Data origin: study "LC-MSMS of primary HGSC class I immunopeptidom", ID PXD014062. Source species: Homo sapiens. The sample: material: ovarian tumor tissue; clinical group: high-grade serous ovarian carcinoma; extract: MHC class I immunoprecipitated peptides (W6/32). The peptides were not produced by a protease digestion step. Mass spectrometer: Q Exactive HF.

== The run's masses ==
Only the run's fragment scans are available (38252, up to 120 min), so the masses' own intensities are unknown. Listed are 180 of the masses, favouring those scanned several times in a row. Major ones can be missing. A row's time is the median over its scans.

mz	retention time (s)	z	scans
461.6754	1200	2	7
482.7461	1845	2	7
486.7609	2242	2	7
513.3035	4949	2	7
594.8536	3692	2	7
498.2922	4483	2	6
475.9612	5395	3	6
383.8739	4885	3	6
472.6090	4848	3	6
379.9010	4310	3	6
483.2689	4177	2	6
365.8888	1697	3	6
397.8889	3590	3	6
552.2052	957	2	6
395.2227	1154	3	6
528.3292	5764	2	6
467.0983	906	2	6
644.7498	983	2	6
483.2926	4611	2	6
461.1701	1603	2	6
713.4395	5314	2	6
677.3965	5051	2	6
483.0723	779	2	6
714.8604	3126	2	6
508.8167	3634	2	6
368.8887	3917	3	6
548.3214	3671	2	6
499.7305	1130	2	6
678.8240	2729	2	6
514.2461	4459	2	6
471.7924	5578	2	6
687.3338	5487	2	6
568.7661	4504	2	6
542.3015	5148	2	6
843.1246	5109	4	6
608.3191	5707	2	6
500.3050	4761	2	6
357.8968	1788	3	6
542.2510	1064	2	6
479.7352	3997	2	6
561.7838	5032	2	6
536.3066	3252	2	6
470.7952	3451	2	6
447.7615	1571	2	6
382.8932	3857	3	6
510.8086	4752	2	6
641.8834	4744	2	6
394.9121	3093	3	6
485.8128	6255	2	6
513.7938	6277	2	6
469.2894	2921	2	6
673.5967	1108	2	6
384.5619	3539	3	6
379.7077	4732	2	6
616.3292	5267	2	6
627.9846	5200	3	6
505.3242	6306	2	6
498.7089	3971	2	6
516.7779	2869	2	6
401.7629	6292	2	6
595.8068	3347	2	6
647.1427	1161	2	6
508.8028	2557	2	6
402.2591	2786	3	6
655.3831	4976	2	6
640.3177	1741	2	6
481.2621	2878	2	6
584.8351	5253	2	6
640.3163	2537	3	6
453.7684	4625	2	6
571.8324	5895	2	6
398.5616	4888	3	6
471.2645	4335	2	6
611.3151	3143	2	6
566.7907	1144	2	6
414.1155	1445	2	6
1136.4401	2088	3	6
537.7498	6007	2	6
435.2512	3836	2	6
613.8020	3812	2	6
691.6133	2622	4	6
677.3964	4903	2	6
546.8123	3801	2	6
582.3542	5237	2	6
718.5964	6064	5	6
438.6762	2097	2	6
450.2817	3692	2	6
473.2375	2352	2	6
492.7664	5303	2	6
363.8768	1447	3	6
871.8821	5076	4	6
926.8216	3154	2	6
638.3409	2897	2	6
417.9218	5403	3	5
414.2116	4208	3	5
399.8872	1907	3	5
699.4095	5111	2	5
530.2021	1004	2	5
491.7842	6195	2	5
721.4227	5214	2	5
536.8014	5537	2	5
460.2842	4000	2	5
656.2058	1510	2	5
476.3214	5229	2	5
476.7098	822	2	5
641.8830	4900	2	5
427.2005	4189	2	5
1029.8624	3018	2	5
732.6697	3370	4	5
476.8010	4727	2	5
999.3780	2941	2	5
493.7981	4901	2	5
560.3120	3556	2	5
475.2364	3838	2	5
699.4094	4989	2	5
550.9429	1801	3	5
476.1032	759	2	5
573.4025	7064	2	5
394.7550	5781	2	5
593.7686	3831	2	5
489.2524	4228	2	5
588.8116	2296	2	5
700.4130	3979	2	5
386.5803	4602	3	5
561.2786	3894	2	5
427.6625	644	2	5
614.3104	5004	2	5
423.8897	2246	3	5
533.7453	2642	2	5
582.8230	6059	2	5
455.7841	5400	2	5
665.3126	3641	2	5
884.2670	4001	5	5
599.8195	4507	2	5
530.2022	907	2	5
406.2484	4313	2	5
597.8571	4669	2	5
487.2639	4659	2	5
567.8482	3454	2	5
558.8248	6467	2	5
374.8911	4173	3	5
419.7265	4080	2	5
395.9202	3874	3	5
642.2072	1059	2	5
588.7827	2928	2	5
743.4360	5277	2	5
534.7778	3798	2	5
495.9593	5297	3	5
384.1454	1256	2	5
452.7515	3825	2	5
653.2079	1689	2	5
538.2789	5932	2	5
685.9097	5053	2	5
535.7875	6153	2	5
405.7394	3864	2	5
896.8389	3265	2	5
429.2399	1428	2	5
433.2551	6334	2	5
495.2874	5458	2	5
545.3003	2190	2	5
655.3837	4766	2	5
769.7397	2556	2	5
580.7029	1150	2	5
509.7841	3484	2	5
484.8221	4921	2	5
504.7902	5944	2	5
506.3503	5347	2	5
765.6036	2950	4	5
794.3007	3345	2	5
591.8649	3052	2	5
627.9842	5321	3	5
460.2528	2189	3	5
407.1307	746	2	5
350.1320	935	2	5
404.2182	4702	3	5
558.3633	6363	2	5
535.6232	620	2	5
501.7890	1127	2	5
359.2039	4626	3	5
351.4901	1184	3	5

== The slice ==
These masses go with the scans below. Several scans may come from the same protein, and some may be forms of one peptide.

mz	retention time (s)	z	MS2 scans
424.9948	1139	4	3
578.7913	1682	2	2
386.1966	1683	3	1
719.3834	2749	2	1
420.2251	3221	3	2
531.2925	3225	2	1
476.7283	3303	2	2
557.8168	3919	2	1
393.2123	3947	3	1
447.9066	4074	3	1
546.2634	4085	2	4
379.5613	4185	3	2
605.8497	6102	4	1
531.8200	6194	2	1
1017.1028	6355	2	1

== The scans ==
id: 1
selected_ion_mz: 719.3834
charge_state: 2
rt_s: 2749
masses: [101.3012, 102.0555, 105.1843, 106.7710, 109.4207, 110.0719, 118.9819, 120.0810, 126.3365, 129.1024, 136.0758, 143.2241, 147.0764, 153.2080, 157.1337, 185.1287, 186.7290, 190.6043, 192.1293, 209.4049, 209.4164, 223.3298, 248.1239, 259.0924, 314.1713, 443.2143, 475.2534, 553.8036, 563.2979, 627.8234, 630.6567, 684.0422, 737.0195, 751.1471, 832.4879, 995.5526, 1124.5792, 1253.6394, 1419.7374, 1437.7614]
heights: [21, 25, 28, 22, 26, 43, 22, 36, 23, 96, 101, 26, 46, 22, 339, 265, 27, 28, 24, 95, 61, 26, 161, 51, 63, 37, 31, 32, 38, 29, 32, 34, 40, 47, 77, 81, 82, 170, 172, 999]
Fragment annotation: 102.06 imm. E, 136.08 imm. Y, 147.08 y1, 157.13 a2, 185.13 b2, 248.12 y2, 259.09 internal-EE, 314.17 b3, 443.21 b4, 475.25 y4, 832.49 y7, 995.55 y8, 1253.64 y10, 1437.76 precursor
Possible identities:
1. ALEEYTKKLNTQ (0.99)
From: Apolipoprotein A-I (APOA1, P02647)

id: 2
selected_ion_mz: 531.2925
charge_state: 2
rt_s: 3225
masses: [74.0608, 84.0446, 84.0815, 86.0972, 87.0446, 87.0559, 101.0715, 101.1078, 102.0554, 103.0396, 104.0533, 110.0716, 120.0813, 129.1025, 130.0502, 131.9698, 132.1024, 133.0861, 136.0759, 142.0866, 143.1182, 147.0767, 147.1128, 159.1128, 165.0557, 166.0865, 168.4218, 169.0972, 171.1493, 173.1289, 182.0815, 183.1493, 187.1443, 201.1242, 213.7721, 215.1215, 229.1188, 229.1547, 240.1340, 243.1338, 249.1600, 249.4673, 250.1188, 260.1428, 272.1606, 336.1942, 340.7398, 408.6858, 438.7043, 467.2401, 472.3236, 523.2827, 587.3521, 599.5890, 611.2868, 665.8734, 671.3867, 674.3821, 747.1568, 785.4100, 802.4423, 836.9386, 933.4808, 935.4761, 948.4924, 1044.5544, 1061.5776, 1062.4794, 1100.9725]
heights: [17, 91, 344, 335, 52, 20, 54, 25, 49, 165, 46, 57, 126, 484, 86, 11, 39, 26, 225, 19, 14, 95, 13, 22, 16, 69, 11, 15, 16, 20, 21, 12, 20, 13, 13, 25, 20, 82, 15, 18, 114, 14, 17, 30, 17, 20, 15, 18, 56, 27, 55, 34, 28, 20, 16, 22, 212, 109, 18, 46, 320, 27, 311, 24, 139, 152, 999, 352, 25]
Fragment annotation: 84.04 imm. Q-NH3, 84.08 imm. K-NH3, 86.10 imm. L/I, 101.07 imm. Q, 101.11 a1, 104.05 imm. M, 132.10 y1, 260.14 b2, 467.24 y8^2, 472.32 y4, 587.35 y5, 674.38 y6, 785.41 y7-NH3, 802.44 y7, 933.48 y8, 1061.58 precursor
Possible identities:
1. KMQSDLARL (0.99)
From: Periplakin (PPL, O60437)

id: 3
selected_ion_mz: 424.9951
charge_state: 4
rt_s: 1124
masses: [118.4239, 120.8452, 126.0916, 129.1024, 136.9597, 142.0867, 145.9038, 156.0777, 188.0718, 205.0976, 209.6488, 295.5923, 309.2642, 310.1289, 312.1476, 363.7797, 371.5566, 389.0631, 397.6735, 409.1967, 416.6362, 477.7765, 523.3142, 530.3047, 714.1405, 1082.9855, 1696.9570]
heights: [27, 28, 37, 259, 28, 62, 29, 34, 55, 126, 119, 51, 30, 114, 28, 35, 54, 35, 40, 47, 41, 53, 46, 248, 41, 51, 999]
Fragment annotation: no assignments
Possible identities: unidentified

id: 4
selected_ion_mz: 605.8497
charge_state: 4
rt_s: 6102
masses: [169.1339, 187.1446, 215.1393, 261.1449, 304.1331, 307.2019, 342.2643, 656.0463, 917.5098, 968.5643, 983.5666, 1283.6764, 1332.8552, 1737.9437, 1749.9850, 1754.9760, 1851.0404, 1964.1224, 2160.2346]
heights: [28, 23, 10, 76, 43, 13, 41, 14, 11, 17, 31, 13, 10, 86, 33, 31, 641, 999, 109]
Fragment annotation: 187.14 a2, 215.14 b2, 261.14 y2, 917.51 b17-NH3^2, 1283.68 b12, 1737.94 b16, 1851.04 b17, 1964.12 b18, 2160.23 b20
Possible identities:
1. TLSEKAKPALEDLRQGLLPVLE (0.90)
From: Apolipoprotein A-I (APOA1, P02647)

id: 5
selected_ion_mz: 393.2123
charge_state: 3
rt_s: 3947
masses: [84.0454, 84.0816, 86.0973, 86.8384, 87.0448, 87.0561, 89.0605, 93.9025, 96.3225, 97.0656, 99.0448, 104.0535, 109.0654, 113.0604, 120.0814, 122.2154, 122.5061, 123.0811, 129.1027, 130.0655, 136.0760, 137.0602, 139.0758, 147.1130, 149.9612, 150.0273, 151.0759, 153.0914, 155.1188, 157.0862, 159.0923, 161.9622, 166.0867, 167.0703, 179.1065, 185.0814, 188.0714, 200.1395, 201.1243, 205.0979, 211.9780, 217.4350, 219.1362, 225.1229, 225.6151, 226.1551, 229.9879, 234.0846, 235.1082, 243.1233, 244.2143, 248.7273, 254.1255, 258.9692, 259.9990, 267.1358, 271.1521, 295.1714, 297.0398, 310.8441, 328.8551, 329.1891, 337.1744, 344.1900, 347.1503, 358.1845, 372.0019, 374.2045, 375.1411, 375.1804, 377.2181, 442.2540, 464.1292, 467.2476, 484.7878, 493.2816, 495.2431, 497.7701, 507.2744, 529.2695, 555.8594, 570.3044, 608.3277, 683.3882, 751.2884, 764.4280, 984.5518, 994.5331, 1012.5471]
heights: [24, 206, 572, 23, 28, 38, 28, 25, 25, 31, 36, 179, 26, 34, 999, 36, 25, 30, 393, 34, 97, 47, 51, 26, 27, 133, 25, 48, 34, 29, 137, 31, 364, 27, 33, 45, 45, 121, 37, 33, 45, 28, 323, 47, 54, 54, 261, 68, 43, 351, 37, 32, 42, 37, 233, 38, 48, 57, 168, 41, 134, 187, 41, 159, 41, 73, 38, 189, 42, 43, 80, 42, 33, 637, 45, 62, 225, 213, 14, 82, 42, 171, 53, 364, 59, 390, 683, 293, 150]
Fragment annotation: 86.10 imm. L/I, 87.06 a1, 120.08 imm. F, 166.09 y1, 254.13 b2-NH3, 267.14 y2, 271.15 b2, 358.18 b3, 374.20 b6-NH3^2, 467.25 a4, 495.24 b4, 497.77 b8-H2O^2, 570.30 y4, 608.33 b5, 683.39 y5, 764.43 b6, 984.55 a8, 994.53 b8-H2O, 1012.55 b8
Possible identities:
1. NRSHLRFTF (0.99)
From: Dedicator of cytokinesis protein 1 (DOCK1, Q14185)

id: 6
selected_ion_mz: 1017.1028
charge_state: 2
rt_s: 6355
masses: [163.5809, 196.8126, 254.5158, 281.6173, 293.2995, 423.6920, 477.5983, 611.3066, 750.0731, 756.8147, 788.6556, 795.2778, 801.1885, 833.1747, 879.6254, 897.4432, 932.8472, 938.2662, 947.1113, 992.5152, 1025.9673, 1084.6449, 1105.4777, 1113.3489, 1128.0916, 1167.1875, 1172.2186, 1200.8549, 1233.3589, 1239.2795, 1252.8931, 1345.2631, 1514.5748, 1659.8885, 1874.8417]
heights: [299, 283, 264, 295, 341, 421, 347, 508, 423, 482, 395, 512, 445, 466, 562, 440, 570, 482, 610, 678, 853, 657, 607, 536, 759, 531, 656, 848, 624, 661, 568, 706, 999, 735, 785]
Fragment annotation: no assignments
Possible identities: not identified

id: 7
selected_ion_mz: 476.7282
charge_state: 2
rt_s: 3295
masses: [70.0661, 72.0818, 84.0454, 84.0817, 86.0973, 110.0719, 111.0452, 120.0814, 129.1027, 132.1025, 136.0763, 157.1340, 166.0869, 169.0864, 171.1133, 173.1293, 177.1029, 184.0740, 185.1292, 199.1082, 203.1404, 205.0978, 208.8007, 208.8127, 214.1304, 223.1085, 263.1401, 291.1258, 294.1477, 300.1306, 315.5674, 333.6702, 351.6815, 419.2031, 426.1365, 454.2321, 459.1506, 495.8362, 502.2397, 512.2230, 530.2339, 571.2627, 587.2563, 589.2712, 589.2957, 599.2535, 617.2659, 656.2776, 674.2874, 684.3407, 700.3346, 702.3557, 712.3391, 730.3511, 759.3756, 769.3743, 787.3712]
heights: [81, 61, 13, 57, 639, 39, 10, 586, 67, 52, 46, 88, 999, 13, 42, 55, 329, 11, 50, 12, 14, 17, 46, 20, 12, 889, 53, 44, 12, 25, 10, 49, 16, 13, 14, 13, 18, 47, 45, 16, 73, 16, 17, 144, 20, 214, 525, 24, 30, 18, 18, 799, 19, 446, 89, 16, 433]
Fragment annotation: 86.10 imm. L/I, 120.08 imm. F, 166.09 y1, 171.11 internal-LG, 205.10 y2-H2O, 214.13 b2, 223.11 y2, 300.13 b7-H2O^2, 502.24 a6, 512.22 b6-H2O, 530.23 b6, 589.27 a7, 599.25 b7-H2O, 617.27 b7, 702.36 a8, 712.34 b8-H2O, 730.35 b8, 759.38 a9, 787.37 b9
Possible identities:
1. GRDGGSSLGF (0.99)
From: Insulin receptor (INSR, P06213)

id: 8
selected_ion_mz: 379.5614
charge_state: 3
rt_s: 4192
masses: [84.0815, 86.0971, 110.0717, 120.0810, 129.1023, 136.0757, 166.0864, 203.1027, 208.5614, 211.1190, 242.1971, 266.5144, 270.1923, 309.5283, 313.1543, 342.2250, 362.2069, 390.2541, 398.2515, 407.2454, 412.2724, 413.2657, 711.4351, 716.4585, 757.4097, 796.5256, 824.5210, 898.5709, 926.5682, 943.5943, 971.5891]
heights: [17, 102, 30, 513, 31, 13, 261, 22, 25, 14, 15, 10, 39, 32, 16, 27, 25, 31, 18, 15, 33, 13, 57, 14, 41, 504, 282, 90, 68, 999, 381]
Fragment annotation: 84.08 imm. K-NH3, 86.10 imm. L/I, 120.08 imm. F, 166.09 y1, 211.12 b2-NH3, 313.15 y2, 342.23 internal-RGK, 413.27 b4, 711.44 b7, 796.53 a8, 824.52 b8, 943.59 a9, 971.59 b9
Possible identities:
1. ARGKRAALFF (0.90)
From: GPI-anchor transamidase component PIGS (PIGS, Q96S52)

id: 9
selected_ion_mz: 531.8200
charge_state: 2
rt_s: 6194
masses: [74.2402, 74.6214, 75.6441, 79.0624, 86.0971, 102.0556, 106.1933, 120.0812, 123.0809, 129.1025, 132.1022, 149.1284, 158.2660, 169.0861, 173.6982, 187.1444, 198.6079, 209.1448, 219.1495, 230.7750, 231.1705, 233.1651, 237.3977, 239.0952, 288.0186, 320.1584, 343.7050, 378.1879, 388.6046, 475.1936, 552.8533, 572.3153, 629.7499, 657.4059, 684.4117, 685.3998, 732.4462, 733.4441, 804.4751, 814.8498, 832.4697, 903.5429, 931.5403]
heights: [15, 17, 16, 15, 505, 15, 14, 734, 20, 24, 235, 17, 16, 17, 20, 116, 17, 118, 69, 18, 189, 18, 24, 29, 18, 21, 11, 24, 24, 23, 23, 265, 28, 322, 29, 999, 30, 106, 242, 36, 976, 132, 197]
Fragment annotation: 86.10 imm. L/I, 120.08 imm. F, 132.10 y1, 231.17 y2, 572.32 b5, 657.41 a6, 685.40 b6, 804.48 a7, 832.47 b7, 903.54 a8, 931.54 b8
Possible identities:
1. TRLSNIFVI (0.40)
2. TRISNIFVI (0.40)
Mass alone cannot separate the I and L versions.
From: Small ribosomal subunit protein eS4, X isoform (RPS4X, P62701) (or a close relative)

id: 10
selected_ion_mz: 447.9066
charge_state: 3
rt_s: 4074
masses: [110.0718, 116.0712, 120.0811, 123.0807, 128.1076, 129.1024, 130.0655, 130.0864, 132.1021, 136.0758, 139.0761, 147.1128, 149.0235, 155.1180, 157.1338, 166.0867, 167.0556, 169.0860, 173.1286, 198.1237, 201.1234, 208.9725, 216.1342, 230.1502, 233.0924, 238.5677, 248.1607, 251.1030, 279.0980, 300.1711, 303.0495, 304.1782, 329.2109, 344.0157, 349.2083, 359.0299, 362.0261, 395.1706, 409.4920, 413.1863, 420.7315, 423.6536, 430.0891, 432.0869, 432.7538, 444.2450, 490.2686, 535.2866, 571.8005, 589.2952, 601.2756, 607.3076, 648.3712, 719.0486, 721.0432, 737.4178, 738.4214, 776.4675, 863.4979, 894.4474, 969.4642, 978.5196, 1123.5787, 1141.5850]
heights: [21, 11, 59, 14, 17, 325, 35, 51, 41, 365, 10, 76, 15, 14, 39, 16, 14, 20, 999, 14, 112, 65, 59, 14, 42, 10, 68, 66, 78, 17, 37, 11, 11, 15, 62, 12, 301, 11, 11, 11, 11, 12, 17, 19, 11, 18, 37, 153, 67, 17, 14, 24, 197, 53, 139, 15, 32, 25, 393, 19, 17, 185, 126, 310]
Fragment annotation: 116.07 y2-NH3^2, 129.10 y1-H2O, 130.09 y1-NH3, 136.08 imm. Y, 147.11 y1, 173.13 a2, 198.12 internal-SK-H2O, 201.12 b2, 216.13 internal-SK, 230.15 y2-H2O, 248.16 y2, 251.10 internal-YD-CO, 279.10 internal-YD, 300.17 internal-IW, 349.21 y3, 444.25 internal-DSKI, 535.29 y4, 589.30 b10-H2O^2, 648.37 y5, 776.47 y6, 863.50 y7, 978.52 y8, 1123.58 y9-H2O, 1141.59 y9
Possible identities:
1. SLYDSKIWTTK (0.99)
From: Protection of telomeres protein 1 (POT1, Q9NUX5)

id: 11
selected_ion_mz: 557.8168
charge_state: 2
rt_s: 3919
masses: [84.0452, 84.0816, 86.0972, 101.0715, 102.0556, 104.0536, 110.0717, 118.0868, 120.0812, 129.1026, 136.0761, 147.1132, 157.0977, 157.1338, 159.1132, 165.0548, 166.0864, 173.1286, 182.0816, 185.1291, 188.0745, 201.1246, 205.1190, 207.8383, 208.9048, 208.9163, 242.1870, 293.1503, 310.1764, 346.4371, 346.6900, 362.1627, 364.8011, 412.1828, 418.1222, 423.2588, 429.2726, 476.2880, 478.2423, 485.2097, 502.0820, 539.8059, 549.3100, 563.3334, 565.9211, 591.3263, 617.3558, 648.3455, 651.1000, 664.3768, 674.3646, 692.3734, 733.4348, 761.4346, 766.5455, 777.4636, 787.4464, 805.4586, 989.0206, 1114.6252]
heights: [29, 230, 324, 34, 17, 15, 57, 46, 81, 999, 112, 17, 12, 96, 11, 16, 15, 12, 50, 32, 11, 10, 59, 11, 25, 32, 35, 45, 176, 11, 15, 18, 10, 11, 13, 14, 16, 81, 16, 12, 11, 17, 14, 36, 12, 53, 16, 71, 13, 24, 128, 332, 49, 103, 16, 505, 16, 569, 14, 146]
Fragment annotation: 84.08 imm. K-NH3, 86.10 imm. L/I, 136.08 imm. Y, 182.08 y1, 293.15 y2-NH3, 310.18 y2, 346.69 b6^2, 423.26 y3, 429.27 internal-TITI, 478.24 b4, 563.33 a5, 591.33 b5, 664.38 a6, 674.36 b6-H2O, 692.37 b6, 777.46 a7, 787.45 b7-H2O, 805.46 b7, 1114.63 precursor
Possible identities:
1. GRYTITIKY (0.99)
From: Filamin-C (FLNC, Q14315)

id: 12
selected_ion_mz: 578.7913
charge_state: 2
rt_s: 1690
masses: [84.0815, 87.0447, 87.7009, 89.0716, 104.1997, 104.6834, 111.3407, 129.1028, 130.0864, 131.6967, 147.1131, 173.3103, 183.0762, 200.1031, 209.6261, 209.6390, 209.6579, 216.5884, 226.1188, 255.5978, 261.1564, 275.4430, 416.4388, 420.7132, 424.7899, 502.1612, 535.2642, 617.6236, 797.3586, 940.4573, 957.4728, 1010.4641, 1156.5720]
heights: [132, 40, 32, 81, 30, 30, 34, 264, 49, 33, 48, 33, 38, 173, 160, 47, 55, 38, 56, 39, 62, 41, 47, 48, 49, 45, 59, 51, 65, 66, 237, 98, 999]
Fragment annotation: 84.08 imm. K-NH3, 129.10 y1-H2O, 130.09 y1-NH3, 147.11 y1, 183.08 b2-NH3, 200.10 b2, 261.16 y2, 797.36 b6, 940.46 y7-NH3, 957.47 y7, 1010.46 b8, 1156.57 precursor
Possible identities:
1. AQYDRYVNK (0.99)
From: Periplakin (PPL, O60437)

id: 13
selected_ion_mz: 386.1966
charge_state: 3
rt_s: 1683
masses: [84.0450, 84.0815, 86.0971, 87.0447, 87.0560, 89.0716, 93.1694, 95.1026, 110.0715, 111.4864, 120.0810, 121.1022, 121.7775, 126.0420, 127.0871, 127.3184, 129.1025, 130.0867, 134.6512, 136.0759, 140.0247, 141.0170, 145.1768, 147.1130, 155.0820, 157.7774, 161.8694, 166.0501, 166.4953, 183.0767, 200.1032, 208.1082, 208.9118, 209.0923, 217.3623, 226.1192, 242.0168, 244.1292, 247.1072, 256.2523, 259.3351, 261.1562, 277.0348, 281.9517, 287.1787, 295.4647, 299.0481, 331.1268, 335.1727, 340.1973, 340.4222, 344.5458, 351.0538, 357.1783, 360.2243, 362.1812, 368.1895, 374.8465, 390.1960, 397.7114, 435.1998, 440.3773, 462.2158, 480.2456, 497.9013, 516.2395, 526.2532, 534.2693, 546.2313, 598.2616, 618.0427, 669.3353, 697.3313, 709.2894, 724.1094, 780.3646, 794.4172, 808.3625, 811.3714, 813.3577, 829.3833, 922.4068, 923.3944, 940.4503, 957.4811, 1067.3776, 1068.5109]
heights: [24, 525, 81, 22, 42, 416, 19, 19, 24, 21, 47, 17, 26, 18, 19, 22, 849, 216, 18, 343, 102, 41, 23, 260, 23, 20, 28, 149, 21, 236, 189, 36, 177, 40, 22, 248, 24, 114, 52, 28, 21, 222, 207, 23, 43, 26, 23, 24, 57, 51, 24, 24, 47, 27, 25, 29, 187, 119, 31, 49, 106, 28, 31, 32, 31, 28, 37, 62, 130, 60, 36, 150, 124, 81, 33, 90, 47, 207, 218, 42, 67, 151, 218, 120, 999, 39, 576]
Same neutral mass as scan 12, at another charge and at about the same time. Recurring here: scan 12's b2, y1, y2 and y7.
Fragment annotation: 84.05 imm. Q-NH3, 84.08 imm. K-NH3, 87.06 imm. N, 129.10 y1-H2O, 130.09 y1-NH3, 136.08 imm. Y, 147.11 y1, 183.08 b2-NH3, 200.10 b2, 244.13 y2-NH3, 261.16 y2, 335.17 a3, 340.20 y5^2, 360.22 y3, 397.71 y6^2, 435.20 internal-YDR, 534.27 y8-H2O^2, 598.26 internal-YDRY, 794.42 y6, 940.45 y7-NH3, 957.48 y7, 1068.51 y8-NH3
Possible identities:
1. AQYDRYVNK (0.99)
From: Periplakin (PPL, O60437)

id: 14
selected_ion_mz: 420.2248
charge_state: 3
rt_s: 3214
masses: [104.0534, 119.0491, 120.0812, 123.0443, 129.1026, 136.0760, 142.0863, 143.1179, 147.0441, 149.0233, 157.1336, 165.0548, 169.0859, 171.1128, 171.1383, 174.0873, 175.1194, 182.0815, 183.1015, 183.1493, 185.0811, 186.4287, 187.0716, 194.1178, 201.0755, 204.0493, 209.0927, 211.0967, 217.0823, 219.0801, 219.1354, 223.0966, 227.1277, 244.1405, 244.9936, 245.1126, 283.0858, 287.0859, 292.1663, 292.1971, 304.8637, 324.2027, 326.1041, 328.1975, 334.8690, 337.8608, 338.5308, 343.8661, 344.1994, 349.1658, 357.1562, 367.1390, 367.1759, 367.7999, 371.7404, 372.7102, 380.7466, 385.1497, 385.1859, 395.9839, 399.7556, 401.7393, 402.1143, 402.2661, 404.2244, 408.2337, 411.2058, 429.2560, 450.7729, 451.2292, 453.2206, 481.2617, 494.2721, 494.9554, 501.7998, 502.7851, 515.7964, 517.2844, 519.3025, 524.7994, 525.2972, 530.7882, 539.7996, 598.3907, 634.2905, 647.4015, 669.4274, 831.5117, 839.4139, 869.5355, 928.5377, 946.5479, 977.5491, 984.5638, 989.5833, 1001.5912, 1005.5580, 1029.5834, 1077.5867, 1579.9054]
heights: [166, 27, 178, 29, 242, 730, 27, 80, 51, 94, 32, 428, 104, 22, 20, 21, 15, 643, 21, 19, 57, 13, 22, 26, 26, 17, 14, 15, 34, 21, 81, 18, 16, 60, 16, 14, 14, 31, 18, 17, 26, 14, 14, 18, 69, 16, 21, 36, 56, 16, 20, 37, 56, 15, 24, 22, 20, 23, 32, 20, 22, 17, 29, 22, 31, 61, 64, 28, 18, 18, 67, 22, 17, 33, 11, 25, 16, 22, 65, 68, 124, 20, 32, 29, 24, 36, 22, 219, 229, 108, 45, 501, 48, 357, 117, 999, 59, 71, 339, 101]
Fragment annotation: 104.05 imm. M, 120.08 imm. F, 136.08 imm. Y, 182.08 y1, 244.14 b2, 324.20 b5^2, 371.74 b6-H2O^2, 380.75 b6^2, 519.30 b4, 530.79 b9-NH3^2, 647.40 b5, 831.51 b7, 928.54 b8-H2O, 946.55 b8, 1077.59 b9
Possible identities:
1. SRFKKLADMY (0.99)
From: Cadherin-3 (CDH3, P22223)

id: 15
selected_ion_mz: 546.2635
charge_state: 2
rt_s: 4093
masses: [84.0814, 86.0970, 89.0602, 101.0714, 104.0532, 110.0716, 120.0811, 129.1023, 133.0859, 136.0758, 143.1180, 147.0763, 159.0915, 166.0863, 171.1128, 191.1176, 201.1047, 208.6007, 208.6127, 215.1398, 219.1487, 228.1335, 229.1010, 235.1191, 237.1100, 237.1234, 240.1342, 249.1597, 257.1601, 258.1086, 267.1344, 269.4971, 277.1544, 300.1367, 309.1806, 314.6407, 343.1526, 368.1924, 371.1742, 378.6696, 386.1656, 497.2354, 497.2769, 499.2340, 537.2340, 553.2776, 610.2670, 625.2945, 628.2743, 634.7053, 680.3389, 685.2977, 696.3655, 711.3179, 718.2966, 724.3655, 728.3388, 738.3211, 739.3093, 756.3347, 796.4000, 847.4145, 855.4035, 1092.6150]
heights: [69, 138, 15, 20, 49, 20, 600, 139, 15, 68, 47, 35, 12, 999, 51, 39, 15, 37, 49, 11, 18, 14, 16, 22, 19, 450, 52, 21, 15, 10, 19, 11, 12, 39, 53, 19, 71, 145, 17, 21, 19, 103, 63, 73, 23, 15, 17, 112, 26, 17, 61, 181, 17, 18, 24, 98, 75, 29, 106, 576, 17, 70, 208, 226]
Fragment annotation: 101.07 imm. Q, 104.05 imm. M, 120.08 imm. F, 143.12 internal-AV-CO, 166.09 y1, 171.11 internal-AV, 201.10 a2, 228.13 internal-GAV, 229.10 b2, 237.12 y2, 240.13 internal-PAA, 258.11 internal-QE, 300.14 b3, 368.19 internal-PAAQ, 371.17 b4, 386.17 internal-AQEG, 497.24 internal-PAAQE, 499.23 b5, 610.27 b6-H2O, 628.27 b6, 685.30 b7, 728.34 a8, 738.32 b8-H2O, 739.31 b8-NH3, 756.33 b8, 855.40 b9
Possible identities:
1. MPAAQEGAVAF (0.98)
From: Tapasin (TAPBP, O15533)

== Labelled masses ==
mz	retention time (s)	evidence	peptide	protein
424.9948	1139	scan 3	unknown	-
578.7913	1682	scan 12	AQYDRYVNK	PPL
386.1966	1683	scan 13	AQYDRYVNK	PPL
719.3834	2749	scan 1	ALEEYTKKLNTQ	APOA1
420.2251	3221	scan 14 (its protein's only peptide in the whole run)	SRFKKLADMY	CDH3 (rests on one peptide)
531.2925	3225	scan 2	KMQSDLARL	PPL
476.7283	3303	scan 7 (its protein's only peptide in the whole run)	GRDGGSSLGF	INSR (rests on one peptide)
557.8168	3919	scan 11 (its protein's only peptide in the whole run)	GRYTITIKY	FLNC (rests on one peptide)
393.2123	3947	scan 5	NRSHLRFTF	DOCK1
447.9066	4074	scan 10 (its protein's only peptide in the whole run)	SLYDSKIWTTK	POT1 (rests on one peptide)
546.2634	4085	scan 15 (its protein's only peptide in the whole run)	MPAAQEGAVAF	TAPBP (rests on one peptide)
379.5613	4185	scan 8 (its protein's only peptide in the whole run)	ARGKRAALFF	PIGS (rests on one peptide)
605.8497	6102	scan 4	TLSEKAKPALEDLRQGLLPVLE	APOA1
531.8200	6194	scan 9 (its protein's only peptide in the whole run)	TRLSNIFVI (I or L uncertain)	RPS4X (or a close relative) (rests on one peptide)
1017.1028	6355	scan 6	unknown	-

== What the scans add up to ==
- Scans 1 and 4: 2 peptides of Apolipoprotein A-I (APOA1, P02647). These scans cover residues 226-247 and 256-267 of its 267 residues.
- Scans 2, 12 and 13: 2 peptides of Periplakin (PPL, O60437). These scans cover residues 51-59 and 1733-1741 of its 1756 residues.